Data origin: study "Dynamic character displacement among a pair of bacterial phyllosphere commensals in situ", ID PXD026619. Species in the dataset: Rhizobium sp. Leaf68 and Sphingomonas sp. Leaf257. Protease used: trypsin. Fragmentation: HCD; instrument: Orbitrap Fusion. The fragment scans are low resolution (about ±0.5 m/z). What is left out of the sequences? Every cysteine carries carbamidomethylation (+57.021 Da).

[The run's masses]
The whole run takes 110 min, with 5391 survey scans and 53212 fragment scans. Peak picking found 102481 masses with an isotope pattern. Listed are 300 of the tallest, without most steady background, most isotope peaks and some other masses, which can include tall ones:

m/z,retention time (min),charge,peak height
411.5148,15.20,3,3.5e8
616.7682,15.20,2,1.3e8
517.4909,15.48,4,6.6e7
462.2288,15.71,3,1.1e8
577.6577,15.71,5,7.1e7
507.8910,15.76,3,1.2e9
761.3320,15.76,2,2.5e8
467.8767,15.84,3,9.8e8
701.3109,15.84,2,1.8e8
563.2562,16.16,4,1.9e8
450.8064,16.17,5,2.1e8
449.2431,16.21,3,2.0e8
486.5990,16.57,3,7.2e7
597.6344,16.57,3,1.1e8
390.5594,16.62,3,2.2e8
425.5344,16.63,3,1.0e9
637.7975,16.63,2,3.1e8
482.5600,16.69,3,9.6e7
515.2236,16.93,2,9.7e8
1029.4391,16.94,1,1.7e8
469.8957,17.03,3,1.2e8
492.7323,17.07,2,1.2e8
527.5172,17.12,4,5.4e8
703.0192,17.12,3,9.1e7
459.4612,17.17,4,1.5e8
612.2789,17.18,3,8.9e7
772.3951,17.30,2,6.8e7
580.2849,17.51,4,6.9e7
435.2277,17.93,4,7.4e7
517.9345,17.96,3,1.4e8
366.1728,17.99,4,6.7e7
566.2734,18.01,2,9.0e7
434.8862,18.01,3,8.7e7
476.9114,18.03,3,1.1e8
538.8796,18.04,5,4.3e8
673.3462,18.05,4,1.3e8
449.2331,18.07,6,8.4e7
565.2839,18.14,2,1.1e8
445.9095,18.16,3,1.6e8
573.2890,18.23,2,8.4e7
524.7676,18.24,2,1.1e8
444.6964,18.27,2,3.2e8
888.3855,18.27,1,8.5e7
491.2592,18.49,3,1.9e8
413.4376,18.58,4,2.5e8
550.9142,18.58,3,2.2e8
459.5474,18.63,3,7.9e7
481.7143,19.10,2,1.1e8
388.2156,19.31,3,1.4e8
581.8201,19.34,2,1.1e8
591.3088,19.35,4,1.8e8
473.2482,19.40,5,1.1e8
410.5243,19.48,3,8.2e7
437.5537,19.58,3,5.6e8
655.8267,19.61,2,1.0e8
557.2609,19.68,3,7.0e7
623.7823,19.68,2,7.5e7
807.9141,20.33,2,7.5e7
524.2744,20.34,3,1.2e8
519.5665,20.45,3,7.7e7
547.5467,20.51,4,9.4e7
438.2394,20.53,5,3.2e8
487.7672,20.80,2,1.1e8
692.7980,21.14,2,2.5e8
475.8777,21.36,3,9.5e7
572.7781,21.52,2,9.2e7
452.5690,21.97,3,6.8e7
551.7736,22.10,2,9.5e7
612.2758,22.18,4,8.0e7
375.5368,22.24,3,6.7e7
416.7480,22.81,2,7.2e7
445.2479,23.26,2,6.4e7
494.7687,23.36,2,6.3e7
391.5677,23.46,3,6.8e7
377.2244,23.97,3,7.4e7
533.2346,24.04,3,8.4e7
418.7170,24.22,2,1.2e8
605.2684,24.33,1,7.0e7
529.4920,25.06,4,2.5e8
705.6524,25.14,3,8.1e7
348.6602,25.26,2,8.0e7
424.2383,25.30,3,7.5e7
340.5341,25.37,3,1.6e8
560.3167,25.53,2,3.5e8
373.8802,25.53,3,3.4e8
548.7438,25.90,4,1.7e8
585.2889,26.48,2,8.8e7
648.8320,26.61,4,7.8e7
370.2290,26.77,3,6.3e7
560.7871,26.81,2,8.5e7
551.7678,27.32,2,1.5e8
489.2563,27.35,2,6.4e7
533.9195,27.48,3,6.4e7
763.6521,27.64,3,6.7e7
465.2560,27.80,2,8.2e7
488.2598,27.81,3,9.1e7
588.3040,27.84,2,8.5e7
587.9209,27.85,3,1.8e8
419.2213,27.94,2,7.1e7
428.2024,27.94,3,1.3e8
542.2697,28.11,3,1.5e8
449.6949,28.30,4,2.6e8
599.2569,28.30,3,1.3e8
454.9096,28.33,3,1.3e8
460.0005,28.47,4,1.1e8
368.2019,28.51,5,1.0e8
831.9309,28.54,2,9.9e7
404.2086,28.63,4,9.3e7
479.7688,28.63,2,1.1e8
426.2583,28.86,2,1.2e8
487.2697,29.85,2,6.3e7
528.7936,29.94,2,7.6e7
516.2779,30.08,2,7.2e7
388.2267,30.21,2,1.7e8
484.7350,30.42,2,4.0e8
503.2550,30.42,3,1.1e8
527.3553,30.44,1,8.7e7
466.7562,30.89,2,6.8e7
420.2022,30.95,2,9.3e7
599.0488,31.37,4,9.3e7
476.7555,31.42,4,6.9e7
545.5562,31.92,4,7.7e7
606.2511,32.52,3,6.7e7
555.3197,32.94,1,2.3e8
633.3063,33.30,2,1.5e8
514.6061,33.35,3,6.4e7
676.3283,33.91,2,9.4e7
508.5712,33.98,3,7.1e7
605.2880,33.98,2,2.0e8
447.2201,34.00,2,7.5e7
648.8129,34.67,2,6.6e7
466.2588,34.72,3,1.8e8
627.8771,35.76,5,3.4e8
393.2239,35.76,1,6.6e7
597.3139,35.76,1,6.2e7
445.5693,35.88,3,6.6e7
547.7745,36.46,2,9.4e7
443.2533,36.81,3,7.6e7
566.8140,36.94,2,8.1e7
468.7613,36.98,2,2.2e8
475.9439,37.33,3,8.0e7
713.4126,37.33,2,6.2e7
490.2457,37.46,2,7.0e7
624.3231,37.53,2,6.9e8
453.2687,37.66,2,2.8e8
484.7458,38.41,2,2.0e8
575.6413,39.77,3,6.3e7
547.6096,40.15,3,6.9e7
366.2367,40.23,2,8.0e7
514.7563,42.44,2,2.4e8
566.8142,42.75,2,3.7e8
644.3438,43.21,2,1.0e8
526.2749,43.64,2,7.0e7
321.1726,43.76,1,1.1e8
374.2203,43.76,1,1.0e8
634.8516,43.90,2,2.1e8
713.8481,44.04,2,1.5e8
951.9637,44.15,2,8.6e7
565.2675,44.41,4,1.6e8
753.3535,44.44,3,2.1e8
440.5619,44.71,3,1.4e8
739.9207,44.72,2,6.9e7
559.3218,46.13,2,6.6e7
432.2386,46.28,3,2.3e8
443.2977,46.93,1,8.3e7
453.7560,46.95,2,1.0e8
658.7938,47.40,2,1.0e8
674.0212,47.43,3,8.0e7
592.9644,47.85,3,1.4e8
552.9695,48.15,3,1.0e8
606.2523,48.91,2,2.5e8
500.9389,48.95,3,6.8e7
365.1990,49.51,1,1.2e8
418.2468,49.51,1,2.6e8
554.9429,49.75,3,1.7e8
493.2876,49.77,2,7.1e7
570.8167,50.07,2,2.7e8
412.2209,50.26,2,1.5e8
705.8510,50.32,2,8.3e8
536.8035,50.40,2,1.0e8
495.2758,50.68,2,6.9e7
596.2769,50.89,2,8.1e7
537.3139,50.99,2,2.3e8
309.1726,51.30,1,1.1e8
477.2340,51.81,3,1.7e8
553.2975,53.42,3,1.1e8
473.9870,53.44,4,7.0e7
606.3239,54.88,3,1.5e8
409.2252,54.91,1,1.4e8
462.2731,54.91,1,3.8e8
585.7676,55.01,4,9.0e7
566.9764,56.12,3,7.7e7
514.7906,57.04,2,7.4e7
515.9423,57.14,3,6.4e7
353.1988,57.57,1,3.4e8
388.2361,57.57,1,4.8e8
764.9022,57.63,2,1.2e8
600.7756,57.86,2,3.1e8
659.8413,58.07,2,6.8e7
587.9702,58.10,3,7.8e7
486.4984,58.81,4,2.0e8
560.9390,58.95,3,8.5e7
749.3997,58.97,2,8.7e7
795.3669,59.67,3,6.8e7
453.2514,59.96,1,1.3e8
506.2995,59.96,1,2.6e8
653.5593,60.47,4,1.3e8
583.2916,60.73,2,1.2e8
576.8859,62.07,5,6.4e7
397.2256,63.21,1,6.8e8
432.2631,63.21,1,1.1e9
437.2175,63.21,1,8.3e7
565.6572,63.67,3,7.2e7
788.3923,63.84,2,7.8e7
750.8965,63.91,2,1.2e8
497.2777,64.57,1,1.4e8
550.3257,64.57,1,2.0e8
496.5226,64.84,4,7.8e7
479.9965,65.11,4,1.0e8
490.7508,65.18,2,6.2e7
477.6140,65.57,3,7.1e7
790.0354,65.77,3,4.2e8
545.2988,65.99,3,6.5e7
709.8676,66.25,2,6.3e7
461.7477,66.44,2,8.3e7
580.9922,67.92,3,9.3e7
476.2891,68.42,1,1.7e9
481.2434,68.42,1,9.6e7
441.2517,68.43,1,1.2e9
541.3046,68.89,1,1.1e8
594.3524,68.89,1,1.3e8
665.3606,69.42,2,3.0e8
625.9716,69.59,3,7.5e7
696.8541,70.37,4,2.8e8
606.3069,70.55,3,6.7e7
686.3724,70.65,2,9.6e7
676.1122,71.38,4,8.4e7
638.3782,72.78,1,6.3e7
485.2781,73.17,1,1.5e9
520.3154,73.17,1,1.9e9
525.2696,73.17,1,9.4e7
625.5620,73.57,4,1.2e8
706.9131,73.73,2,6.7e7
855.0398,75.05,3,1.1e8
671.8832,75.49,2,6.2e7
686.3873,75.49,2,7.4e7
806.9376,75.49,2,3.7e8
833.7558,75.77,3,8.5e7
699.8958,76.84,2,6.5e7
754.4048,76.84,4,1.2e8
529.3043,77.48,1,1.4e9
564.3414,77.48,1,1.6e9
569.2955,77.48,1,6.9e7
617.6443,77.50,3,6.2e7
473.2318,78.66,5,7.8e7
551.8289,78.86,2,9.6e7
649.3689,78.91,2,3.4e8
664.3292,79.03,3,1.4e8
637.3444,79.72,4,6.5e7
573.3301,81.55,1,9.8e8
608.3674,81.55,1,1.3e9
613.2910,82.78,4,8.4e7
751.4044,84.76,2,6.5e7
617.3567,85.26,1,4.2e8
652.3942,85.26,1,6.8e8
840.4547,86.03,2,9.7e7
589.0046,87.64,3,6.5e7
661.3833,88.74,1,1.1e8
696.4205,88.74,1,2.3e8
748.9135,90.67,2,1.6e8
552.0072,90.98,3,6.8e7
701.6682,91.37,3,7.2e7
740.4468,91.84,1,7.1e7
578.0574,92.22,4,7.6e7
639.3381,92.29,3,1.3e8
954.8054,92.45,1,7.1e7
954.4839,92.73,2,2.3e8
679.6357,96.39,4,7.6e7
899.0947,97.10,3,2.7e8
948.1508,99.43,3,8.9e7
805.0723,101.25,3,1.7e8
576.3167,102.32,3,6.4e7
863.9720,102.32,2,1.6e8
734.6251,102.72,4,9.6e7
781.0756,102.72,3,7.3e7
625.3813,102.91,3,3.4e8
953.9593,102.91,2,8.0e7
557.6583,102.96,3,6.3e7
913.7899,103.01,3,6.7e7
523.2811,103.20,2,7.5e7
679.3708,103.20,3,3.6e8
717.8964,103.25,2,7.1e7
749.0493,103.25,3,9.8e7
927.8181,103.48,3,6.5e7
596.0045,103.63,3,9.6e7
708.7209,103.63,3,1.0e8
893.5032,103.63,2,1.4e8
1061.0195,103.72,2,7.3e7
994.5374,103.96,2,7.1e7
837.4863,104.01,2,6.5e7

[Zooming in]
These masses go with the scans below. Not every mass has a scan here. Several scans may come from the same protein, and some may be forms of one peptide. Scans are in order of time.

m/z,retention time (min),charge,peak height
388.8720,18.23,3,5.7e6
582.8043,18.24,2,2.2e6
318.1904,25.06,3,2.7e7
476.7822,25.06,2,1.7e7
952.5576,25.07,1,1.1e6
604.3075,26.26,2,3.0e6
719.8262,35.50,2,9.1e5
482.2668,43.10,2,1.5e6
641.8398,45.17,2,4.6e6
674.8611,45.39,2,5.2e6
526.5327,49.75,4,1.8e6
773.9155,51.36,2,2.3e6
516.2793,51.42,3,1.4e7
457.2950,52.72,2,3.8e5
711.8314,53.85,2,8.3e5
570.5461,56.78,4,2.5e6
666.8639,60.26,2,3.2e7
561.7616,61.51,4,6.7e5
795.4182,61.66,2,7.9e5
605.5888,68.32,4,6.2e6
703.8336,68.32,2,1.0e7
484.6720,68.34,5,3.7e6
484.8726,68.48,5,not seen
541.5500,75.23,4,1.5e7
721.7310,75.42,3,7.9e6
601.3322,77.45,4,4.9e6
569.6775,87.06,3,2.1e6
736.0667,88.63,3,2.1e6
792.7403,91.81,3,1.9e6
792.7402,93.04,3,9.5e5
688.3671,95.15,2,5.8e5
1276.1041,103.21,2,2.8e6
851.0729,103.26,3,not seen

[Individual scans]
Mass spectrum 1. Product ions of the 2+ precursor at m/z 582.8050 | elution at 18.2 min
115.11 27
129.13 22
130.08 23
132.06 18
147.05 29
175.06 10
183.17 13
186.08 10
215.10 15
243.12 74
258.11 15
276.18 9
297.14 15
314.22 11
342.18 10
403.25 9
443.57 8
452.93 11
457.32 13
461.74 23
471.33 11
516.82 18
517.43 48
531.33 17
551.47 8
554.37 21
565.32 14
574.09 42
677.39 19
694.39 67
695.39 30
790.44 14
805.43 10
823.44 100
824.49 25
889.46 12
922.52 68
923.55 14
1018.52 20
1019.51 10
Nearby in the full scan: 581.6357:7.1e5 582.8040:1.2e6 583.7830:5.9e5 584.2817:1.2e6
Ranked matches:
1) GGQVEYRVEK (confidence 99%)
Identified fragments: 147.05 (y1+), 276.18 (y2+), 531.33 (y4+), 694.39 (y5+), 823.44 (y6+), 922.52 (y7+), 461.74 (y7++), 554.37 (y9++), 115.11 (b2+), 243.12 (b3+), 342.18 (b4+), 471.33 (b5+), 790.44 (b7+), 889.46 (b8+), 1018.52 (b9+), 129.13 (y1-H2O+), 130.08 (y1-NH3+), 258.11 (y2-H2O+), 677.39 (y5-NH3+), 805.43 (y6-H2O+), 452.93 (y7-H2O++), 215.10 (a3+), 314.22 (a4+), 574.09 (prec-H2O++), 695.39 (y5+ iso1), 824.49 (y6+ iso1), 923.55 (y7+ iso1), 1019.51 (b9+ iso1)

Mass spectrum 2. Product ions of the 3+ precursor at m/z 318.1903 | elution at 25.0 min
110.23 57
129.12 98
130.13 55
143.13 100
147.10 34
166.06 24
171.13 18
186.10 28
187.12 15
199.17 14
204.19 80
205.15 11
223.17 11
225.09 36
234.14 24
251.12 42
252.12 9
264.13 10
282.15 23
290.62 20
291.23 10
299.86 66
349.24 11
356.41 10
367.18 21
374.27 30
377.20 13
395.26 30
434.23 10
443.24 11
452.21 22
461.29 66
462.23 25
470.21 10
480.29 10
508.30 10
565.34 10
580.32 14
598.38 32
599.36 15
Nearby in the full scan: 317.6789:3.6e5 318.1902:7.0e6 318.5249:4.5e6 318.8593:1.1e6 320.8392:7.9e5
Ranked matches:
1) AGIIHSGIGK (confidence 99%)
Identified fragments: 147.10 (y1+), 204.19 (y2+), 374.27 (y4+), 461.29 (y5+), 598.38 (y6+), 299.86 (y6++), 356.41 (y7++), 129.12 (b2+), 110.23 (Imm-H), 462.23 (y5+ iso1), 599.36 (y6+ iso1)

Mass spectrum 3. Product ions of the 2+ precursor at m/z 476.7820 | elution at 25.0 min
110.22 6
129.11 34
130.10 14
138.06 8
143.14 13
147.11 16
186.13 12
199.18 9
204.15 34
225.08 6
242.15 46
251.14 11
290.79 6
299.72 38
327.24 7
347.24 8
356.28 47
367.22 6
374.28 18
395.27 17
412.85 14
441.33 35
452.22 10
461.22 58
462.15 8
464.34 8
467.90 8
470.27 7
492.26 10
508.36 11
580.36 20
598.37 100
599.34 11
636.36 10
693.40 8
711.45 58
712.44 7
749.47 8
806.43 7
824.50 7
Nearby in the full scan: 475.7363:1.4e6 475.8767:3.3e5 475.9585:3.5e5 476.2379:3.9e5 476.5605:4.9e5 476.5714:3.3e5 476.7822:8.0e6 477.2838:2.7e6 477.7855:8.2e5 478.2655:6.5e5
Same neutral mass as scan 2, in a different charge state and at about the same time. The peaks in common include scan 2's b2+, y1+, y2+, y4+, y5+, y6+ and y6++.
Ranked matches:
1) AGIIHSGIGK (confidence 99%)
Identified fragments: 147.11 (y1+), 204.15 (y2+), 374.28 (y4+), 461.22 (y5+), 598.37 (y6+), 299.72 (y6++), 711.45 (y7+), 824.50 (y8+), 412.85 (y8++), 441.33 (y9++), 129.11 (b2+), 242.15 (b3+), 492.26 (b5+), 636.36 (b7+), 749.47 (b8+), 806.43 (b9+), 186.13 (y2-H2O+), 580.36 (y6-H2O+), 693.40 (y7-H2O+), 347.24 (y7-H2O++), 225.08 (b3-NH3+), 327.24 (a4+), 464.34 (a5+), 356.28 (y4-H2O+ or y7++), 467.90 (prec-H2O++), 110.22 (Imm-H), 462.15 (y5+ iso1), 599.34 (y6+ iso1), 712.44 (y7+ iso1)

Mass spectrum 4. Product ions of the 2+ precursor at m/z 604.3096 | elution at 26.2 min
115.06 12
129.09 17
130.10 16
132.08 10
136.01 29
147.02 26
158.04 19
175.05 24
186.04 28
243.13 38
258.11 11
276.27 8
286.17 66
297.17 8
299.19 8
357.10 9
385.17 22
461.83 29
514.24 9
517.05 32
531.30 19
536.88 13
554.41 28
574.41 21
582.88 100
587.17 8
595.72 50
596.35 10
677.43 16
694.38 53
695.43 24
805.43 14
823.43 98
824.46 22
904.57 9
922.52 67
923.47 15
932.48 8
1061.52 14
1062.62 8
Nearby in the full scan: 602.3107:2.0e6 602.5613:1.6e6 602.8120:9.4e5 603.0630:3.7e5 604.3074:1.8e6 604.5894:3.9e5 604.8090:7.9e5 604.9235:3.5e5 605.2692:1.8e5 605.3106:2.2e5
Against scan 1, this peptide measures about 43.01 Da heavier. Recurring here: scan 1's y1+, y2+, y4+, y5+, y6+, y7+, y7++ and y9++. Moved by the same mass: that scan's b2+ to 158.04, b3+ to 286.17, b4+ to 385.17, b5+ to 514.24, b8+ to 932.48.
Ranked matches:
1) [+43.0058]-GGQVEYRVEK (confidence 90%)
Identified fragments: 147.02 (y1+), 276.27 (y2+), 531.30 (y4+), 694.38 (y5+), 823.43 (y6+), 922.52 (y7+), 461.83 (y7++), 554.41 (y9++), 158.04 (b2+), 286.17 (b3+), 385.17 (b4+), 514.24 (b5+), 932.48 (b8+), 1061.52 (b9+), 129.09 (y1-H2O+), 357.10 (a4+), 258.11 (a3+ or y2-H2O+), 677.43 (b6+ or y5-NH3+), 805.43 (y6-H2O+ or a7+), 595.72 (prec-H2O++), 136.01 (Imm-Y), 695.43 (y5+ iso1), 824.46 (y6+ iso1), 923.47 (y7+ iso1), 1062.62 (b9+ iso1)

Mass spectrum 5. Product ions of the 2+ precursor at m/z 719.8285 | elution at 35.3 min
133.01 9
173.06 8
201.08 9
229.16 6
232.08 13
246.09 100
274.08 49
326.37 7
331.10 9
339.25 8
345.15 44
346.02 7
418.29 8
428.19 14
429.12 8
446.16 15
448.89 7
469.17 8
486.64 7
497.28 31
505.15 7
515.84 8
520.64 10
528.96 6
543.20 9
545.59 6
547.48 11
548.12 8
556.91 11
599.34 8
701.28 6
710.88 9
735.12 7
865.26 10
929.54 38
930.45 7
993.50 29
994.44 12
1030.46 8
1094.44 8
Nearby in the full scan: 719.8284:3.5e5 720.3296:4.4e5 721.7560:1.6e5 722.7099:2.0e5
Ranked matches:
1) CIATPDM[+15.9949]M[+15.9949]GVVGR (confidence 99%)
Identified fragments: 232.08 (y2+), 331.10 (y3+), 448.89 (y8++), 993.50 (y9+), 497.28 (y9++), 1094.44 (y10+), 274.08 (b2+), 345.15 (b3+), 446.16 (b4+), 543.20 (b5+), 469.17 (y5-H2O+), 428.19 (b4-H2O+), 133.01 (a1+), 246.09 (a2+), 418.29 (a4+), 710.88 (prec-H2O++), 994.44 (y9+ iso1)

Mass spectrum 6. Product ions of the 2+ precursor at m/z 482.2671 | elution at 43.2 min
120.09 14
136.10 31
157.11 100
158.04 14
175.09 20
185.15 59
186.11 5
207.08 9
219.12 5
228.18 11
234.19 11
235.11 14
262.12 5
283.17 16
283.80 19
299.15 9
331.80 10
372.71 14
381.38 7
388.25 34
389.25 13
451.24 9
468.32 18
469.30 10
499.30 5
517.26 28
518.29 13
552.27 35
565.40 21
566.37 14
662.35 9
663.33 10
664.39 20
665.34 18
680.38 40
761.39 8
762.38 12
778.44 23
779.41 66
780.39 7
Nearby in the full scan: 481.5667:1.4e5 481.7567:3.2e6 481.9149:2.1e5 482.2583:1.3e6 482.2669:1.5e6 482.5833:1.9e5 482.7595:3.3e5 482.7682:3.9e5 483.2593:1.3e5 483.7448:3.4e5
Ranked matches:
1) ALVQTFER (confidence 95%)
Identified fragments: 175.09 (y1+), 451.24 (y3+), 552.27 (y4+), 680.38 (y5+), 779.41 (y6+), 185.15 (b2+), 662.35 (y5-H2O+), 663.33 (y5-NH3+), 762.38 (y6-NH3+), 381.38 (y6-H2O++), 157.11 (a2+ or y1-H2O+), 761.39 (y6-H2O+ or a7+), 120.09 (Imm-F), 780.39 (y6+ iso1)

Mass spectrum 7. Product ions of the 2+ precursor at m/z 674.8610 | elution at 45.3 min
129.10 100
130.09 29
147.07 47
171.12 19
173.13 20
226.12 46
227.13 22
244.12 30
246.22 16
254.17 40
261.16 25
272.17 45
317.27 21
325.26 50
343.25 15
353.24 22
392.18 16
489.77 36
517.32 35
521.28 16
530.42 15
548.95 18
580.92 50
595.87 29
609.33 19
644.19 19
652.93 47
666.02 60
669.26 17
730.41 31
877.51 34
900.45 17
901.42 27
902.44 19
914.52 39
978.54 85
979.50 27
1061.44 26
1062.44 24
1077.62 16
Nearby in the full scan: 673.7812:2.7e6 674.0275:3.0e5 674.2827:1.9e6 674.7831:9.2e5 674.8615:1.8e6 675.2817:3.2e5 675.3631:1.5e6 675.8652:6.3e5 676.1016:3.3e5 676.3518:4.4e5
Ranked matches:
1) LGTVTM[+15.9949]NVAEAVK (confidence 99%)
Identified fragments: 147.07 (y1+), 246.22 (y2+), 317.27 (y3+), 517.32 (y5+), 730.41 (y7+), 877.51 (y8+), 978.54 (y9+), 489.77 (y9++), 1077.62 (y10+), 171.12 (b2+), 272.17 (b3+), 129.10 (y1-H2O+), 530.42 (y10-H2O++), 609.33 (y12-H2O++), 254.17 (b3-H2O+), 353.24 (b4-H2O+), 244.12 (a3+), 343.25 (a4+), 666.02 (prec-H2O++), 979.50 (y9+ iso1)

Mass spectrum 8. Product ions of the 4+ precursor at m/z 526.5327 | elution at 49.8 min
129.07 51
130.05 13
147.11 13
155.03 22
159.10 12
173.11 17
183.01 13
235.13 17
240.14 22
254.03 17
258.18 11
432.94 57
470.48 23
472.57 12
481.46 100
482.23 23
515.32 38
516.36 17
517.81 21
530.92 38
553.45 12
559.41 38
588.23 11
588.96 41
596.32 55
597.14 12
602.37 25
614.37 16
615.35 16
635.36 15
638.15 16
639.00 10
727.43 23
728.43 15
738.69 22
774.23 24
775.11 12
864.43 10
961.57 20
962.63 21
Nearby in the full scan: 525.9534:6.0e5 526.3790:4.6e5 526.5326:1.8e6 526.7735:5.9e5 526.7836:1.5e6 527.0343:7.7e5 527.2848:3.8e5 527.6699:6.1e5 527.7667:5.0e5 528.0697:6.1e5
Ranked matches:
1) EAVEKAGGSVDVPHLVPAAEK (confidence 99%)
Identified fragments: 147.11 (y1+), 515.32 (y5+), 614.37 (y6+), 727.43 (y7+), 864.43 (y8+), 432.94 (y8++), 961.57 (y9+), 481.46 (y9++), 530.92 (y10++), 588.23 (y11++), 638.15 (y12++), 738.69 (y15++), 774.23 (y16++), 559.41 (y17+++), 602.37 (y18+++), 635.36 (y19+++), 129.07 (y1-H2O+), 183.01 (b2-H2O+), 173.11 (a2+), 258.18 (y2-H2O+ or y5++), 596.32 (y6-H2O+ or y18-H2O+++), 516.36 (y5+ iso1)

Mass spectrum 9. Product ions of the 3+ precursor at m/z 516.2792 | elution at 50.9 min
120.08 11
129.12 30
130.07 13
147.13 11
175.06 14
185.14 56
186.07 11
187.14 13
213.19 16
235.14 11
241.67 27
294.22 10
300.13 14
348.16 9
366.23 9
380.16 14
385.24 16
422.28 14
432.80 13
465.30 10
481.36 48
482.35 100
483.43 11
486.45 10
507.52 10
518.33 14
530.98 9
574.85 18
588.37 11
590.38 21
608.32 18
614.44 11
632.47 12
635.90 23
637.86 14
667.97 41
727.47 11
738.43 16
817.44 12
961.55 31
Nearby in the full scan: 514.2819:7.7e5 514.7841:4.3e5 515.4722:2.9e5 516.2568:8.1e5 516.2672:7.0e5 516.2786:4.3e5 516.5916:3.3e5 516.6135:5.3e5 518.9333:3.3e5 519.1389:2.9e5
Relative to scan 8, the neutral mass is about 556.29 Da lighter. The peaks in common include scan 8's y7+, y8++, y9+, y9++, y10++, y11++, y12++ and y15++.
Ranked matches:
1) AGGSVDVPHLVPAAEK (confidence 99%)
Identified fragments: 147.13 (y1+), 614.44 (y6+), 727.47 (y7+), 432.80 (y8++), 961.55 (y9+), 481.36 (y9++), 530.98 (y10++), 588.37 (y11++), 637.86 (y12++), 738.43 (y15++), 129.12 (b2+)

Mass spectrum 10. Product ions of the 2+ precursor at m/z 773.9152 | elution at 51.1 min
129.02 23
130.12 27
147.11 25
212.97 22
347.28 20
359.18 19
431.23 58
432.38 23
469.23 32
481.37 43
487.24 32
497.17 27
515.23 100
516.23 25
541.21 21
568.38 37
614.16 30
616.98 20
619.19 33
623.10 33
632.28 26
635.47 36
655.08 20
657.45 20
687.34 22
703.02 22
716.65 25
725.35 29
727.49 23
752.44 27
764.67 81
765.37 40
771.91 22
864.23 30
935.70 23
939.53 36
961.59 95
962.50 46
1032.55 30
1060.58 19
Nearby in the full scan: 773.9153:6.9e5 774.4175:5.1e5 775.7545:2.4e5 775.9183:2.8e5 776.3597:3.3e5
Same neutral mass as scan 9, in a different charge state and at about the same time. Shared peaks include scan 9's b2+, y1+, y7+, y9+ and y9++.
Ranked matches:
1) AGGSVDVPHLVPAAEK (confidence 99%)
Identified fragments: 147.11 (y1+), 347.28 (y3+), 515.23 (y5+), 727.49 (y7+), 961.59 (y9+), 481.37 (y9++), 1060.58 (y10+), 129.02 (b2+), 487.24 (b6+), 1032.55 (b11+), 130.12 (y1-NH3+), 469.23 (b6-H2O+), 764.67 (prec-H2O++), 516.23 (y5+ iso1), 962.50 (y9+ iso1)

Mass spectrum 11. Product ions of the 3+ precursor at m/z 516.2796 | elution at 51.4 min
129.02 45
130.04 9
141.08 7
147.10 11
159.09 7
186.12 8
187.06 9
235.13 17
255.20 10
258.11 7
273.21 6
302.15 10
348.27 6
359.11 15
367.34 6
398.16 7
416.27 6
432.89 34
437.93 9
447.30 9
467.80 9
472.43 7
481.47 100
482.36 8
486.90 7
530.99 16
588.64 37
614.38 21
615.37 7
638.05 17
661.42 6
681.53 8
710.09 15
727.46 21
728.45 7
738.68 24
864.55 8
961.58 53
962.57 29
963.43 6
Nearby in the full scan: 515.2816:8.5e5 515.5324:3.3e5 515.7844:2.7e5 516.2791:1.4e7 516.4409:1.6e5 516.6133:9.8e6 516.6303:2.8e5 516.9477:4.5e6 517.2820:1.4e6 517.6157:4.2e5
The same neutral mass as scan 10, at another charge and at about the same time. The peaks in common include that scan's b2+, y1+, y7+, y9+ and y9++.
Ranked matches:
1) AGGSVDVPHLVPAAEK (confidence 99%)
Identified fragments: 147.10 (y1+), 614.38 (y6+), 727.46 (y7+), 864.55 (y8+), 432.89 (y8++), 961.58 (y9+), 481.47 (y9++), 530.99 (y10++), 588.64 (y11++), 638.05 (y12++), 681.53 (y13++), 710.09 (y14++), 738.68 (y15++), 129.02 (b2+), 186.12 (b3+), 273.21 (b4+), 472.43 (y9-H2O++), 255.20 (b4-H2O+), 615.37 (y6+ iso1), 728.45 (y7+ iso1), 962.57 (y9+ iso1)

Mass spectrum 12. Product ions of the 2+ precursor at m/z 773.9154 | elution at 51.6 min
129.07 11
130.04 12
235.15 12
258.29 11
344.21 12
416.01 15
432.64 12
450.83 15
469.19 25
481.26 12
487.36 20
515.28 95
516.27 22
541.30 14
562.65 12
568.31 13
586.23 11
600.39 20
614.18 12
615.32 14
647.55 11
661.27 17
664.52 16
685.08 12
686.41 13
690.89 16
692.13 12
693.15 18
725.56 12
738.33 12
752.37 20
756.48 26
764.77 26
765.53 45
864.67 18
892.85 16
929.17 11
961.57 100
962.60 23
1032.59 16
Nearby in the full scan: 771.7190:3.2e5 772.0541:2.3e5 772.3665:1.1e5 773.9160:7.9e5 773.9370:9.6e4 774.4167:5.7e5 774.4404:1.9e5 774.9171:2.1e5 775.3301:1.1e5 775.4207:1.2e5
The same precursor as scan 10 and at about the same time. Recurring here: scan 10's b2+, b6+, b11+, y5+, y9+ and y9++.
Ranked matches:
1) AGGSVDVPHLVPAAEK (confidence 99%)
Identified fragments: 515.28 (y5+), 864.67 (y8+), 961.57 (y9+), 481.26 (y9++), 129.07 (b2+), 487.36 (b6+), 586.23 (b7+), 1032.59 (b11+), 469.19 (b6-H2O+), 568.31 (b7-H2O+), 344.21 (a5+), 516.27 (y5+ iso1), 962.60 (y9+ iso1)

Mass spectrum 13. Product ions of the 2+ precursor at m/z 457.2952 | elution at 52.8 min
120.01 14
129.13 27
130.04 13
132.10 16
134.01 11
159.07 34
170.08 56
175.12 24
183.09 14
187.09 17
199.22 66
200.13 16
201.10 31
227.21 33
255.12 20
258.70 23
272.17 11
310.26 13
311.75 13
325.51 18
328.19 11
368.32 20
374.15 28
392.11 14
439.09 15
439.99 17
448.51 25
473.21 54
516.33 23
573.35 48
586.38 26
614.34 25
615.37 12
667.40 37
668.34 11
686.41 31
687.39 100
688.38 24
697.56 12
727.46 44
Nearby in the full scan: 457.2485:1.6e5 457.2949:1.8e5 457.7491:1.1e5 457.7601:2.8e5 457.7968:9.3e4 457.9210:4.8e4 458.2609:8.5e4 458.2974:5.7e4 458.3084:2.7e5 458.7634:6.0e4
Ranked matches:
1) LLTLVAQR (confidence 90%)
Identified fragments: 175.12 (y1+), 374.15 (y3+), 473.21 (y4+), 586.38 (y5+), 687.39 (y6+), 227.21 (b2+), 328.19 (b3+), 310.26 (b3-H2O+), 199.22 (a2+), 448.51 (prec-H2O++), 688.38 (y6+ iso1)

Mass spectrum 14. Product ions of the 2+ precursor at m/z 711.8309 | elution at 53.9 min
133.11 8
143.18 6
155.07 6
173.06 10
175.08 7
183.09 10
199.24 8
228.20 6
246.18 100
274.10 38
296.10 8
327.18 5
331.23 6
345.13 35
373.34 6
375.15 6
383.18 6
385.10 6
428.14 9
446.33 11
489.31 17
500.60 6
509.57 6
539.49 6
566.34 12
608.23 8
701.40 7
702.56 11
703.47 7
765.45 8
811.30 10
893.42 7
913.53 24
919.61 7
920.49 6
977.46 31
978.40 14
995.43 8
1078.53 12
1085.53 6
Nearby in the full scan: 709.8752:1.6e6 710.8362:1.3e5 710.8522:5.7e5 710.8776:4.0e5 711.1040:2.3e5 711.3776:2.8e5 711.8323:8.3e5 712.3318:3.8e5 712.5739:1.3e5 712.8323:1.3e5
Relative to scan 5, the neutral mass is about 16.00 Da lighter. Shared peaks include that scan's b2+, b3+, b4+ and y3+. Shifted by that mass, divided by the ion's charge: that scan's y9+ to 977.46, y9++ to 489.31, y10+ to 1078.53.
Ranked matches:
1) CIATPDM[+15.9949]MGVVGR (confidence 50%)
2) CIATPDMM[+15.9949]GVVGR (confidence 50%)
Localization is not certain.
Identified fragments (best match): 175.08 (y1+), 331.23 (y3+), 765.45 (y7+), 383.18 (y7++), 977.46 (y9+), 489.31 (y9++), 1078.53 (y10+), 274.10 (b2+), 345.13 (b3+), 446.33 (b4+), 566.34 (y11-H2O++), 327.18 (b3-H2O+), 428.14 (b4-H2O+), 133.11 (a1+), 246.18 (a2+), 978.40 (y9+ iso1)

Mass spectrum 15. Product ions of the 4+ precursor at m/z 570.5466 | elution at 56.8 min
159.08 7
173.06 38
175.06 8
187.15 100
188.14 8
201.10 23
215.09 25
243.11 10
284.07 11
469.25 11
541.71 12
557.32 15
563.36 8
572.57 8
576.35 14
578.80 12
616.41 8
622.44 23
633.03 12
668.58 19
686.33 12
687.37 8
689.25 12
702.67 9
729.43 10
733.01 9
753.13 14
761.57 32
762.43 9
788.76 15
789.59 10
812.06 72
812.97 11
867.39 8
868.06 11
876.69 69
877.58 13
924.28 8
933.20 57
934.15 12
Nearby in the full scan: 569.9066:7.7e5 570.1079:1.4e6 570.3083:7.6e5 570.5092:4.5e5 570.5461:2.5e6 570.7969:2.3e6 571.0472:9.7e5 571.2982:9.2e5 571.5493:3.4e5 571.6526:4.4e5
Ranked matches:
1) TLSLIETGEALHRGDEPSPTR (confidence 50%)
2) TLSIIETGEALHRGDEPSPTR (confidence 50%)
Mass alone cannot separate the I and L versions.
Identified fragments (best match): 175.06 (y1+), 557.32 (y5+), 686.33 (y6+), 576.35 (y10++), 633.03 (y11++), 668.58 (y12++), 733.01 (y13++), 761.57 (y14++), 812.06 (y15++), 541.71 (y15+++), 876.69 (y16++), 933.20 (y17++), 622.44 (y17+++), 689.25 (y19+++), 215.09 (b2+), 867.39 (y16-H2O++), 284.07 (b3-H2O+), 187.15 (a2+), 702.67 (b13-H2O++ or b20+++)

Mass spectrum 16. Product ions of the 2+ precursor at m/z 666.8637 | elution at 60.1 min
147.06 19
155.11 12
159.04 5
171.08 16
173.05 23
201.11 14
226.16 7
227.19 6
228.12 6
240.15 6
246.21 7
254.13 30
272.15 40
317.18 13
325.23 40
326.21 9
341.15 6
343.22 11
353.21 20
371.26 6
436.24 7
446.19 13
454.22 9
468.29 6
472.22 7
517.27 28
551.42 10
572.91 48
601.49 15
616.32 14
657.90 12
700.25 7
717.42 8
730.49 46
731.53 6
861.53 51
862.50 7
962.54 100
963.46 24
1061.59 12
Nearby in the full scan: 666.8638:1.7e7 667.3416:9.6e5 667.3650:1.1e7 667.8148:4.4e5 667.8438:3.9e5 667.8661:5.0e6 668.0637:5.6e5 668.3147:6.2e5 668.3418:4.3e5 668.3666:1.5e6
Compared with scan 7, this peptide measures about 15.99 Da lighter. Recurring here: scan 7's b2+, b3+, y1+, y2+, y3+, y5+ and y7+. Moved by the same mass: that scan's y8+ to 861.53, y9+ to 962.54, y10+ to 1061.59.
Ranked matches:
1) LGTVTMNVAEAVK (confidence 99%)
Identified fragments: 147.06 (y1+), 246.21 (y2+), 317.18 (y3+), 446.19 (y4+), 517.27 (y5+), 616.32 (y6+), 730.49 (y7+), 861.53 (y8+), 962.54 (y9+), 1061.59 (y10+), 171.08 (b2+), 272.15 (b3+), 371.26 (b4+), 472.22 (b5+), 717.42 (b7+), 228.12 (y2-H2O+), 572.91 (y11-H2O++), 601.49 (y12-H2O++), 254.13 (b3-H2O+), 353.21 (b4-H2O+), 454.22 (b5-H2O+), 700.25 (b7-NH3+), 343.22 (a4+), 657.90 (prec-H2O++), 731.53 (y7+ iso1), 862.50 (y8+ iso1), 963.46 (y9+ iso1)

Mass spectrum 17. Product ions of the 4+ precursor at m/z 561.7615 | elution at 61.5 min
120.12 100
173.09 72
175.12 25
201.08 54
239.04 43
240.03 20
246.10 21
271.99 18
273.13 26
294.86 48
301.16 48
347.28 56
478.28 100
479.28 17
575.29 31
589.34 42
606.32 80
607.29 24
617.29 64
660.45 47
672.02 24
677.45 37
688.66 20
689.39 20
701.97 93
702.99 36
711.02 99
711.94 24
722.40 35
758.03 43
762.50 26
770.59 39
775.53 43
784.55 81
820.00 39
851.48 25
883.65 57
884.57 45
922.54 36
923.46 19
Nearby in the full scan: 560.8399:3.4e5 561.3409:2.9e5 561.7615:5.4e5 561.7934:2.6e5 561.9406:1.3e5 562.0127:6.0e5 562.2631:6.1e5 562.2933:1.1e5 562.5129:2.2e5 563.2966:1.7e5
Ranked matches:
1) HYNSDLGDGRGFTFAQMTAR (confidence 99%)
Identified fragments: 175.12 (y1+), 246.10 (y2+), 347.28 (y3+), 478.28 (y4+), 606.32 (y5+), 677.45 (y6+), 672.02 (y12++), 758.03 (y14++), 301.16 (b2+), 617.29 (b5+), 660.45 (b12++), 711.02 (b13++), 784.55 (b14++), 820.00 (b15++), 273.13 (a2+), 120.12 (Imm-F), 479.28 (y4+ iso1), 607.29 (y5+ iso1)

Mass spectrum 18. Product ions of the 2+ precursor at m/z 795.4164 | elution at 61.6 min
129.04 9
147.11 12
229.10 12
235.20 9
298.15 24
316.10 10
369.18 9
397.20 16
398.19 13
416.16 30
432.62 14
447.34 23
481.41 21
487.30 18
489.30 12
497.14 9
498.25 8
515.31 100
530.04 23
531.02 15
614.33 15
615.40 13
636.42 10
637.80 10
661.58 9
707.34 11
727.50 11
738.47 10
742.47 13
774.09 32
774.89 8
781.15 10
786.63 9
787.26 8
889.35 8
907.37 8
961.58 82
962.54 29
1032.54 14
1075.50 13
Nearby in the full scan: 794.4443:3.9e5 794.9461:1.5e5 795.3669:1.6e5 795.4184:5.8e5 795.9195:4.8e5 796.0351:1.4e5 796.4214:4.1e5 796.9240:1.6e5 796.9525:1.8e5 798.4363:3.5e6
Against scan 11, the neutral mass is about 43.00 Da heavier. The peaks in common include scan 11's y1+, y6+, y7+, y9+, y9++, y12++ and y15++. Shifted by that mass: that scan's b3+ to 229.10, b4+ to 316.10.
Ranked matches:
1) [+43.0058]-AGGSVDVPHLVPAAEK (confidence 90%)
Identified fragments: 147.11 (y1+), 515.31 (y5+), 614.33 (y6+), 727.50 (y7+), 961.58 (y9+), 481.41 (y9++), 637.80 (y12++), 738.47 (y15++), 229.10 (b3+), 316.10 (b4+), 1075.50 (b11+), 129.04 (y1-H2O+), 298.15 (b4-H2O+), 397.20 (b5-H2O+), 786.63 (prec-H2O++), 962.54 (y9+ iso1)

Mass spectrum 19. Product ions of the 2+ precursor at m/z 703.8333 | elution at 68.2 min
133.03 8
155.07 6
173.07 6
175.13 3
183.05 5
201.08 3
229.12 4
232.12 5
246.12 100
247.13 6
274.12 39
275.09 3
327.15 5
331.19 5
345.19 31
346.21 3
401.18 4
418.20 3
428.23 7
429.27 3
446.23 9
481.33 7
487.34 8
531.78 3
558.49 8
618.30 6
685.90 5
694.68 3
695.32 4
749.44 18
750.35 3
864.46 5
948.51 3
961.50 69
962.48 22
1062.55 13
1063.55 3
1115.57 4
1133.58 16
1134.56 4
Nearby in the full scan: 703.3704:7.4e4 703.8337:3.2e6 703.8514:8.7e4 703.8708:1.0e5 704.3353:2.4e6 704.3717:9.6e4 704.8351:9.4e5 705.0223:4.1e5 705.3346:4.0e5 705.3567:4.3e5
Relative to scan 5, this peptide measures about 31.99 Da lighter. Recurring here: that scan's b2+, b3+, b4+, y2+ and y3+. Shifted by that mass, divided by the ion's charge: scan 5's y9+ to 961.50, y9++ to 481.33, y10+ to 1062.55.
Ranked matches:
1) CIATPDMMGVVGR (confidence 99%)
Identified fragments: 175.13 (y1+), 232.12 (y2+), 331.19 (y3+), 487.34 (y5+), 618.30 (y6+), 749.44 (y7+), 864.46 (y8+), 961.50 (y9+), 481.33 (y9++), 1062.55 (y10+), 531.78 (y10++), 1133.58 (y11+), 274.12 (b2+), 345.19 (b3+), 446.23 (b4+), 1115.57 (y11-H2O+), 327.15 (b3-H2O+), 428.23 (b4-H2O+), 133.03 (a1+), 246.12 (a2+), 418.20 (a4+), 429.27 (b4-H2O+ iso1), 750.35 (y7+ iso1), 962.48 (y9+ iso1), 1063.55 (y10+ iso1), 1134.56 (y11+ iso1)

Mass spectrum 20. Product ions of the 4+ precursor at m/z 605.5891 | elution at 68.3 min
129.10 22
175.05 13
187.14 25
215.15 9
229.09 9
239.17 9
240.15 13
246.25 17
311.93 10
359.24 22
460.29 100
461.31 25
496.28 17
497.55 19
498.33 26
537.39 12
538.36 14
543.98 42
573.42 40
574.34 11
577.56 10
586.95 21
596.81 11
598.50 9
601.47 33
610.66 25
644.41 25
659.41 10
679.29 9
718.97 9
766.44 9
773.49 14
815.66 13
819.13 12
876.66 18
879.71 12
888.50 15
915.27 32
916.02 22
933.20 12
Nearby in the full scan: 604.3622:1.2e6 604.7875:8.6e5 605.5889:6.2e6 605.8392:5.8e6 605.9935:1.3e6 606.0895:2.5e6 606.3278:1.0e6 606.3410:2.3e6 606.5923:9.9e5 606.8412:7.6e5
Ranked matches:
1) QKAVQIDAEKLHGIDEAITLAR (confidence 99%)
Identified fragments: 175.05 (y1+), 246.25 (y2+), 359.24 (y3+), 460.29 (y4+), 573.42 (y5+), 644.41 (y6+), 773.49 (y7+), 888.50 (y8+), 598.50 (y11++), 718.97 (y13++), 819.13 (y15++), 876.66 (y16++), 933.20 (y17++), 129.10 (b2++), 239.17 (b2-H2O+), 240.15 (b2-NH3+), 537.39 (b5-H2O+), 538.36 (b5-NH3+), 879.71 (b16-H2O++), 915.27 (b17-H2O++), 229.09 (a2+ or y2-NH3+), 766.44 (b14++ or b7-NH3+), 601.47 (prec-H2O++++), 461.31 (y4+ iso1), 574.34 (y5+ iso1)

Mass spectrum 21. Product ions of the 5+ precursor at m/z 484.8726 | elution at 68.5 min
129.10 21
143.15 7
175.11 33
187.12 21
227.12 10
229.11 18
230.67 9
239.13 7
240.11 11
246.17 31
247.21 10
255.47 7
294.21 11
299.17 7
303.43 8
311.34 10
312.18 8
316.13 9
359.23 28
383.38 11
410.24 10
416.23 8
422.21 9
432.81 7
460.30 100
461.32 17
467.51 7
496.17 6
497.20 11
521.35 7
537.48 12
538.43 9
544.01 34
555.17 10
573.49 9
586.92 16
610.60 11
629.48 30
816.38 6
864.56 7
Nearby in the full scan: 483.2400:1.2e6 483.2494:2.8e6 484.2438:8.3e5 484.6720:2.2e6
Ranked matches:
1) QKAVQIDAEKLHGIDEAITLAR picked at isotope +1 (confidence 90%)
Identified fragments: 175.11 (y1+), 246.17 (y2+), 359.23 (y3+), 460.30 (y4+), 230.67 (y4++), 573.49 (y5+), 129.10 (b2++), 555.17 (b5+), 239.13 (b2-H2O+), 240.11 (b2-NH3+), 410.24 (b4-NH3+), 229.11 (a2+ or y2-NH3+), 461.32 (y4+ iso1)

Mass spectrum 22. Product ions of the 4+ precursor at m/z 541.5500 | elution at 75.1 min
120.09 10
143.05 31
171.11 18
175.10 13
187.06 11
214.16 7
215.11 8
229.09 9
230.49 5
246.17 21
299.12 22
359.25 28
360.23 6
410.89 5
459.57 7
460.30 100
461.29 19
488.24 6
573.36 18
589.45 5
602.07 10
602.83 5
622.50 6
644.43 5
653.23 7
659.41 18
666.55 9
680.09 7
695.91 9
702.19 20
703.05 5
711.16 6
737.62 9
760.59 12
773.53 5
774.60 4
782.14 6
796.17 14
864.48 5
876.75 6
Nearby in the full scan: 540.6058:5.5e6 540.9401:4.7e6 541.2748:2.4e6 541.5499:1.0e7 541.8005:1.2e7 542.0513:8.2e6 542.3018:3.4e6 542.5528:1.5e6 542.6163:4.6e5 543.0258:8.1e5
Against scan 20, the neutral mass is about 256.16 Da lighter. The peaks in common include scan 20's y1+, y2+, y3+, y4+, y5+, y6+, y7+ and y16++.
Ranked matches:
1) AVQIDAEKLHGIDEAITLAR (confidence 99%)
Identified fragments: 175.10 (y1+), 246.17 (y2+), 359.25 (y3+), 460.30 (y4+), 573.36 (y5+), 644.43 (y6+), 773.53 (y7+), 876.75 (y16++), 171.11 (b2+), 299.12 (b3+), 695.91 (b13++), 760.59 (b14++), 796.17 (b15++), 229.09 (y2-NH3+), 589.45 (y11-H2O++), 143.05 (a2+), 360.23 (y3+ iso1), 461.29 (y4+ iso1)

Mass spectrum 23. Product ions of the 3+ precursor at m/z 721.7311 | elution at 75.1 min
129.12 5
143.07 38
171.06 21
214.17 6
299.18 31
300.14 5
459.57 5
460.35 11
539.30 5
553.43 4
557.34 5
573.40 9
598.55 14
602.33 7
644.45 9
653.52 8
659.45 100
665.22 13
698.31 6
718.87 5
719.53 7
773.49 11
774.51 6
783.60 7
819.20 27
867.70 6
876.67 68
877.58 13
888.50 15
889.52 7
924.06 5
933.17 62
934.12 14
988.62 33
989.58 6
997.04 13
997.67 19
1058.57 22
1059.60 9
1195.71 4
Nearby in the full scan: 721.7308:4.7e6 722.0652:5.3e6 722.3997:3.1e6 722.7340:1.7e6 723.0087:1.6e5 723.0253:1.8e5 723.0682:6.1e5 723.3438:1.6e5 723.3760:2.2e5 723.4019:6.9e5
Same neutral mass as scan 22, at another charge and at about the same time. Shared peaks include that scan's b2+, b3+, y4+, y5+, y6+, y7+ and y16++.
Ranked matches:
1) AVQIDAEKLHGIDEAITLAR (confidence 99%)
Identified fragments: 460.35 (y4+), 573.40 (y5+), 644.45 (y6+), 773.49 (y7+), 888.50 (y8+), 1058.57 (y10+), 1195.71 (y11+), 598.55 (y11++), 718.87 (y13++), 783.60 (y14++), 819.20 (y15++), 876.67 (y16++), 933.17 (y17++), 997.04 (y18++), 665.22 (y18+++), 698.31 (y19+++), 171.06 (b2+), 299.18 (b3+), 553.43 (b10++), 867.70 (y16-H2O++), 924.06 (y17-H2O++), 143.07 (a2+), 889.52 (y8+ iso1), 1059.60 (y10+ iso1)

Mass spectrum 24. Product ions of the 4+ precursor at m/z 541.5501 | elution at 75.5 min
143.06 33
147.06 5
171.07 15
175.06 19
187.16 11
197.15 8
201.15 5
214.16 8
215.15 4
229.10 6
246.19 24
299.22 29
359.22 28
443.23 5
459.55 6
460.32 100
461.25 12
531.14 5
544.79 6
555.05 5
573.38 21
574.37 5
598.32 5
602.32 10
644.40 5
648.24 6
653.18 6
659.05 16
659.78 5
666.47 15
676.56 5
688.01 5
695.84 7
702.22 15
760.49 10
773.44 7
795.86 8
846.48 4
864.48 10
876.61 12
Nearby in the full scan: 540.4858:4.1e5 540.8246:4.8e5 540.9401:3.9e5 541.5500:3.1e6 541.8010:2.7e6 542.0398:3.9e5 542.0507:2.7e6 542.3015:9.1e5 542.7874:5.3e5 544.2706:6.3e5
The same neutral mass as scan 23, at another charge and at about the same time. Recurring here: scan 23's b2+, b3+, y4+, y5+, y6+, y7+ and y16++.
Ranked matches:
1) AVQIDAEKLHGIDEAITLAR (confidence 99%)
Identified fragments: 175.06 (y1+), 246.19 (y2+), 359.22 (y3+), 460.32 (y4+), 573.38 (y5+), 644.40 (y6+), 773.44 (y7+), 876.61 (y16++), 171.07 (b2+), 299.22 (b3+), 695.84 (b13++), 760.49 (b14++), 795.86 (b15++), 602.32 (b17+++), 229.10 (y2-NH3+), 443.23 (y4-NH3+), 143.06 (a2+), 461.25 (y4+ iso1), 574.37 (y5+ iso1)

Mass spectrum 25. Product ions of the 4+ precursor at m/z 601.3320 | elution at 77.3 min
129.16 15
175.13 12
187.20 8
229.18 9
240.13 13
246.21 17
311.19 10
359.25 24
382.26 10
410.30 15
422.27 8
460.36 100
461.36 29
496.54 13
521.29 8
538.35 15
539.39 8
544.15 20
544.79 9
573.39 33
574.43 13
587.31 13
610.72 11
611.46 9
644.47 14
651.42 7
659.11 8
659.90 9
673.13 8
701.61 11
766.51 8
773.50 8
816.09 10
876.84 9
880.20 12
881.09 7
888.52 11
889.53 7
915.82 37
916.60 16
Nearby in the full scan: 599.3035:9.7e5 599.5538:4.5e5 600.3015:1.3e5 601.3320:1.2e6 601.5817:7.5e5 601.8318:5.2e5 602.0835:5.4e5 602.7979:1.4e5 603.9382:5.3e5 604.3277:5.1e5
Against scan 20, this peptide measures about 17.03 Da lighter. Shared peaks include that scan's y2+, y3+, y4+, y5+, y6+, y7+, y8+ and y16++.
Ranked matches:
1) [-17.0265]-QKAVQIDAEKLHGIDEAITLAR (confidence 99%)
Identified fragments: 175.13 (y1+), 246.21 (y2+), 359.25 (y3+), 460.36 (y4+), 573.39 (y5+), 644.47 (y6+), 773.50 (y7+), 888.52 (y8+), 876.84 (y16++), 240.13 (b2+), 311.19 (b3+), 410.30 (b4+), 538.35 (b5+), 651.42 (b6+), 766.51 (b7+), 673.13 (b12++), 701.61 (b13++), 544.15 (b15+++), 880.20 (b16++), 587.31 (b16+++), 915.82 (b17++), 610.72 (b17+++), 229.18 (y2-NH3+), 521.29 (b5-NH3+), 382.26 (a4+), 461.36 (y4+ iso1), 574.43 (y5+ iso1), 889.53 (y8+ iso1)

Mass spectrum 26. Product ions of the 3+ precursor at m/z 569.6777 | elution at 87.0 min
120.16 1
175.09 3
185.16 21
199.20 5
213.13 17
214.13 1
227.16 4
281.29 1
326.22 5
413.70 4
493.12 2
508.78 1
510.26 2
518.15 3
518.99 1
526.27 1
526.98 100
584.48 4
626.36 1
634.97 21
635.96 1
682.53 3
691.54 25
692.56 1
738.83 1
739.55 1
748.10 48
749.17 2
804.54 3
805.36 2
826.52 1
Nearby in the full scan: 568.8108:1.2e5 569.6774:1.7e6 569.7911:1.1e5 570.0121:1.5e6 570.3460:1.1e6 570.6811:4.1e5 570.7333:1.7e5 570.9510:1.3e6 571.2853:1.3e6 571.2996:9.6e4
Ranked matches:
1) VLLLTDPESIVPVRR (confidence 99%)
Identified fragments: 175.09 (y1+), 826.52 (y7+), 413.70 (y7++), 526.98 (y9++), 584.48 (y10++), 634.97 (y11++), 691.54 (y12++), 748.10 (y13++), 804.54 (y14++), 213.13 (b2+), 326.22 (b3+), 682.53 (y12-H2O++), 185.16 (a2+)

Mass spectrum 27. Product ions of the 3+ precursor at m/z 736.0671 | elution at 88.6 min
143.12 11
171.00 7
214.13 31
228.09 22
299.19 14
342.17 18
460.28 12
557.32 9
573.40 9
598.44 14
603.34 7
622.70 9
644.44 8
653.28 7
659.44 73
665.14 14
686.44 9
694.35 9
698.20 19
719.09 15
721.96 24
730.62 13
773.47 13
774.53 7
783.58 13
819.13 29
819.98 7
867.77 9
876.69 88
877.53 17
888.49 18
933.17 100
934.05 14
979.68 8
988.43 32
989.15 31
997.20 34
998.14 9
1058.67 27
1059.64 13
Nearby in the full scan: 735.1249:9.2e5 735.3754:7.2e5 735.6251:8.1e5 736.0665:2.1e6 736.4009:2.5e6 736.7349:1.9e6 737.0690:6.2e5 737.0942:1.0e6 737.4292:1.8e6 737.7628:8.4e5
Compared with scan 23, the neutral mass is about 43.01 Da heavier. The peaks in common include that scan's y13++, y14++, y15++, y16++, y17++, y18++, y18+++ and y19+++. Shifted by that mass: that scan's b2+ to 214.13, b3+ to 342.17.
Ranked matches:
1) [+43.0058]-AVQIDAEKLHGIDEAITLAR (confidence 75%)
Identified fragments: 460.28 (y4+), 573.40 (y5+), 644.44 (y6+), 773.47 (y7+), 888.49 (y8+), 1058.67 (y10+), 598.44 (y11++), 719.09 (y13++), 783.58 (y14++), 819.13 (y15++), 876.69 (y16++), 933.17 (y17++), 622.70 (y17+++), 997.20 (y18++), 665.14 (y18+++), 698.20 (y19+++), 214.13 (b2+), 342.17 (b3+), 603.34 (b11++), 228.09 (y2-H2O+ or b4++), 1059.64 (y10+ iso1)

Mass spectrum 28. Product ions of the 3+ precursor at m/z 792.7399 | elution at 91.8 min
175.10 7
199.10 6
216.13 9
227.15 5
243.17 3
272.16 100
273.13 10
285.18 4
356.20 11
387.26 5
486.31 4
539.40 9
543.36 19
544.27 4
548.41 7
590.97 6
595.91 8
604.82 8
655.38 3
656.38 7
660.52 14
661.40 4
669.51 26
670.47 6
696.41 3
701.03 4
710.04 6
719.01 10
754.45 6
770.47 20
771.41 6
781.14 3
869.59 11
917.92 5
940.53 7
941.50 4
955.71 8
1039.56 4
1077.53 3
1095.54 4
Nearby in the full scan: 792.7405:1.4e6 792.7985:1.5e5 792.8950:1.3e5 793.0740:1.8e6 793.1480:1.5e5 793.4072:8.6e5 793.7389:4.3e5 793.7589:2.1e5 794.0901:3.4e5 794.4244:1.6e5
Ranked matches:
1) TNATSKFDETIEVAVNLGVDPR (confidence 99%)
Identified fragments: 175.10 (y1+), 272.16 (y2+), 387.26 (y3+), 486.31 (y4+), 543.36 (y5+), 656.38 (y6+), 770.47 (y7+), 869.59 (y8+), 940.53 (y9+), 1039.56 (y10+), 216.13 (b2+), 1095.54 (b10+), 548.41 (b10++), 604.82 (b11++), 669.51 (b12++), 719.01 (b13++), 754.45 (b14++), 199.10 (b2-NH3+), 1077.53 (b10-H2O+), 539.40 (b10-H2O++), 595.91 (b11-H2O++), 660.52 (b12-H2O++), 710.04 (b13-H2O++), 544.27 (y5+ iso1), 771.41 (y7+ iso1), 941.50 (y9+ iso1)

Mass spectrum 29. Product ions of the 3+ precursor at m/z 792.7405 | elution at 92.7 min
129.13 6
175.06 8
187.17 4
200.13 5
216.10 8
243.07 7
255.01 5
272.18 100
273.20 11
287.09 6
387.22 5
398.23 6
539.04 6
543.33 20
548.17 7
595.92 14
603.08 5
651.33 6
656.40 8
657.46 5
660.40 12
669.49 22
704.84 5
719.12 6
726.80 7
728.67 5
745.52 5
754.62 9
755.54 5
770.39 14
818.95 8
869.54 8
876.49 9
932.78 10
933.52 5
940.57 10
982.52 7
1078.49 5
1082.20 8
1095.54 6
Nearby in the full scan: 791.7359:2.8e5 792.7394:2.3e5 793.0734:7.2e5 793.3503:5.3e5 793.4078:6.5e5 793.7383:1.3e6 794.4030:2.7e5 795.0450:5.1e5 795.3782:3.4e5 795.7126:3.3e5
The same precursor as scan 28. Recurring here: scan 28's y1+, y2+, y3+, y5+, y6+, y7+, y8+ and y9+.
Ranked matches:
1) TNATSKFDETIEVAVNLGVDPR (confidence 99%)
Identified fragments: 175.06 (y1+), 272.18 (y2+), 387.22 (y3+), 543.33 (y5+), 656.40 (y6+), 770.39 (y7+), 869.54 (y8+), 940.57 (y9+), 216.10 (b2+), 287.09 (b3+), 1095.54 (b10+), 669.49 (b12++), 719.12 (b13++), 754.62 (b14++), 1078.49 (b10-NH3+), 595.92 (b11-H2O++), 660.40 (b12-H2O++), 745.52 (b14-H2O++)

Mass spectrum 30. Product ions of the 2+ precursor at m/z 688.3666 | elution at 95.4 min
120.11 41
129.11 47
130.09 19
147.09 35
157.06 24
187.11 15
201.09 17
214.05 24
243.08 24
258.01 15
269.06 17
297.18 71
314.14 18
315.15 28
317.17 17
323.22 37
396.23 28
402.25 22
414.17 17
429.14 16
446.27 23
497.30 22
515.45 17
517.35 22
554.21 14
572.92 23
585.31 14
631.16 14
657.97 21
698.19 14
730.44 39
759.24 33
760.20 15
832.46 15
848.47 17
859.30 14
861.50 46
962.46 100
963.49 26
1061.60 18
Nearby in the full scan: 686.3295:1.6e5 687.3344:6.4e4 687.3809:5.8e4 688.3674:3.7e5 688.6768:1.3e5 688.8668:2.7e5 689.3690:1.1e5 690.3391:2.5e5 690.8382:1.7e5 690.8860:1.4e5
Compared with scan 16, the neutral mass is about 43.01 Da heavier. The peaks in common include scan 16's y1+, y3+, y4+, y5+, y7+, y8+, y9+ and y10+. Shifted by that mass: scan 16's b2+ to 214.05, b3+ to 315.15, b4+ to 414.17.
Ranked matches:
1) [+43.0058]-LGTVTMNVAEAVK (confidence 85%)
Identified fragments: 147.09 (y1+), 317.17 (y3+), 446.27 (y4+), 517.35 (y5+), 730.44 (y7+), 861.50 (y8+), 962.46 (y9+), 1061.60 (y10+), 157.06 (b1+), 214.05 (b2+), 315.15 (b3+), 414.17 (b4+), 859.30 (b8+), 429.14 (y4-NH3+), 572.92 (y11-H2O++), 297.18 (b3-H2O+), 396.23 (b4-H2O+), 497.30 (b5-H2O+), 129.11 (a1+), 963.49 (y9+ iso1)

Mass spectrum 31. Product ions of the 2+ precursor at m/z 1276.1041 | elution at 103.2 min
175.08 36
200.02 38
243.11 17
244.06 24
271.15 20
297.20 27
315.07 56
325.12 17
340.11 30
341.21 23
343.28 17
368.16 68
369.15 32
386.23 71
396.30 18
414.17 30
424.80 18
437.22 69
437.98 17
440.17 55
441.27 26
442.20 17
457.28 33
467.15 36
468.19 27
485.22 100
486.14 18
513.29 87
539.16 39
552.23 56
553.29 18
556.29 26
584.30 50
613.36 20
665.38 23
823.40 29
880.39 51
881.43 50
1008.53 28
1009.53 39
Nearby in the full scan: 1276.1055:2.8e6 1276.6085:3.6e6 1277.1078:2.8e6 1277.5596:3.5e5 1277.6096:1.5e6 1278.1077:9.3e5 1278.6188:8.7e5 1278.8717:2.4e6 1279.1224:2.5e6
Ranked matches:
1) AAGADVVGAEDLMETIQGGTIDFDR (confidence 99%)
Identified fragments: 175.08 (y1+), 437.22 (y3+), 552.23 (y4+), 665.38 (y5+), 880.39 (y8+), 1008.53 (y9+), 200.02 (b3+), 271.15 (b4+), 386.23 (b5+), 485.22 (b6+), 584.30 (b7+), 368.16 (b5-H2O+), 467.15 (b6-H2O+), 243.11 (a4+), 457.28 (a6+), 556.29 (a7+), 613.36 (a8+), 823.40 (y7+ or b10-H2O+), 486.14 (b6+ iso1), 553.29 (y4+ iso1)

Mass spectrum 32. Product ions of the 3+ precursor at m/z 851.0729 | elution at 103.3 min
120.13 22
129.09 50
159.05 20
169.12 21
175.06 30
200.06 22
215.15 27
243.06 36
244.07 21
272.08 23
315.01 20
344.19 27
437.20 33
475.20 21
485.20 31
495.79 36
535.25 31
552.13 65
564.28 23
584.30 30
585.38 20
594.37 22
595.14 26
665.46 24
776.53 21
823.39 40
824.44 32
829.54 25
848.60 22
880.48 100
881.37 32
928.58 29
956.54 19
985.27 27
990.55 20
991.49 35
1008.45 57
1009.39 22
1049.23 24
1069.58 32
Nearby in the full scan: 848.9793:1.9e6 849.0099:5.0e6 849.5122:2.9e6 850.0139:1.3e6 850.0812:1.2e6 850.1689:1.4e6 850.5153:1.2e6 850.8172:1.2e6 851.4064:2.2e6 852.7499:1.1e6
The same neutral mass as scan 31, at another charge and at about the same time. Recurring here: scan 31's b3+, b6+, b7+, y1+, y3+, y4+, y8+ and y9+.
Ranked matches:
1) AAGADVVGAEDLMETIQGGTIDFDR (confidence 99%)
Identified fragments: 175.06 (y1+), 437.20 (y3+), 552.13 (y4+), 823.39 (y7+), 880.48 (y8+), 1008.45 (y9+), 200.06 (b3+), 485.20 (b6+), 584.30 (b7+), 1069.58 (b12+), 535.25 (b12++), 272.08 (y2-H2O+), 990.55 (y9-H2O+), 991.49 (b21-H2O++), 1049.23 (b22-H2O++), 665.46 (b14++ or y5+), 120.13 (Imm-F), 881.37 (y8+ iso1), 1009.39 (y9+ iso1)

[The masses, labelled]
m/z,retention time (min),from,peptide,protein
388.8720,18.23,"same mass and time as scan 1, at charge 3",GGQVEYRVEK,rplA
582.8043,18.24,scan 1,GGQVEYRVEK,rplA
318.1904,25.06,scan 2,AGIIHSGIGK,rplA
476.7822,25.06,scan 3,AGIIHSGIGK,rplA
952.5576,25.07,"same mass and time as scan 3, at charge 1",AGIIHSGIGK,rplA
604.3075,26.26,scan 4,[+43.0058]-GGQVEYRVEK,rplA
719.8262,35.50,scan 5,CIATPDM[+15.9949]M[+15.9949]GVVGR,rplA
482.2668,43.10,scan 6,ALVQTFER,ydiU
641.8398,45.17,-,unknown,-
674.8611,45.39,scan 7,LGTVTM[+15.9949]NVAEAVK,rplA
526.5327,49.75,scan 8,EAVEKAGGSVDVPHLVPAAEK,rplO
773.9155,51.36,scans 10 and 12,AGGSVDVPHLVPAAEK,rplO
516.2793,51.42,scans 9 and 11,AGGSVDVPHLVPAAEK,rplO
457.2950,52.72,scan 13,LLTLVAQR,ydiU
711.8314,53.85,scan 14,CIATPDM[+15.9949]MGVVGR (site uncertain),rplA
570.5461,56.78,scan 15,TLSLIETGEALHRGDEPSPTR (I or L uncertain),ydiU
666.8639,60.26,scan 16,LGTVTMNVAEAVK,rplA
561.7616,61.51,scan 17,HYNSDLGDGRGFTFAQMTAR,ydiU
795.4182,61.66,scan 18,[+43.0058]-AGGSVDVPHLVPAAEK,rplO
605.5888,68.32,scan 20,QKAVQIDAEKLHGIDEAITLAR,rplA
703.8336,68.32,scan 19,CIATPDMMGVVGR,rplA
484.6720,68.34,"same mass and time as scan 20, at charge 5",QKAVQIDAEKLHGIDEAITLAR,rplA
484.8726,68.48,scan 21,QKAVQIDAEKLHGIDEAITLAR picked at isotope +1,rplA
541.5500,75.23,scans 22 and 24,AVQIDAEKLHGIDEAITLAR,rplA
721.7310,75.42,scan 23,AVQIDAEKLHGIDEAITLAR,rplA
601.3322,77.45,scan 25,[-17.0265]-QKAVQIDAEKLHGIDEAITLAR,rplA
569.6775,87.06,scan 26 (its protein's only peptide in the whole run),VLLLTDPESIVPVRR,Rod shape-determining protein MreC (A0ABU5LP20) (rests on one peptide)
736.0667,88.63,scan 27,[+43.0058]-AVQIDAEKLHGIDEAITLAR (uncertain),"rplA, if the peptide is right"
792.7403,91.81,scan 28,TNATSKFDETIEVAVNLGVDPR,rplA
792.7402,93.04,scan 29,TNATSKFDETIEVAVNLGVDPR,rplA
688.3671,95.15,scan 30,[+43.0058]-LGTVTMNVAEAVK,rplA
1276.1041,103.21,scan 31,AAGADVVGAEDLMETIQGGTIDFDR,rplA
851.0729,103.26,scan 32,AAGADVVGAEDLMETIQGGTIDFDR,rplA

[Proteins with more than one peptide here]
- Scans 1, 2, 3, 4, 5, 7, 14, 16, 19, 20, 21, 22, 23, 24, 25, 28, 29, 30, 31 and 32: 8 peptides of Large ribosomal subunit protein uL1 (rplA, A0ABU5LRZ9, Sphingomonas sanguinis). These scans cover residues 8-51, 87-124, 140-152 and 156-175 of its 230 residues. Scan 27 may belong here too.
- Scans 6, 13, 15 and 17: 4 peptides of Protein nucleotidyltransferase YdiU (ydiU, A0ABU5LQ27, Sphingomonas sanguinis). These scans cover residues 85-104, 154-174, 225-232 and 352-359 of its 458 residues.
- Scans 8, 9, 10, 11, 12 and 18: 2 peptides of Large ribosomal subunit protein uL15 (rplO, A0ABU5LV85, Sphingomonas sanguinis). These scans cover residues 139-159 of its 176 residues.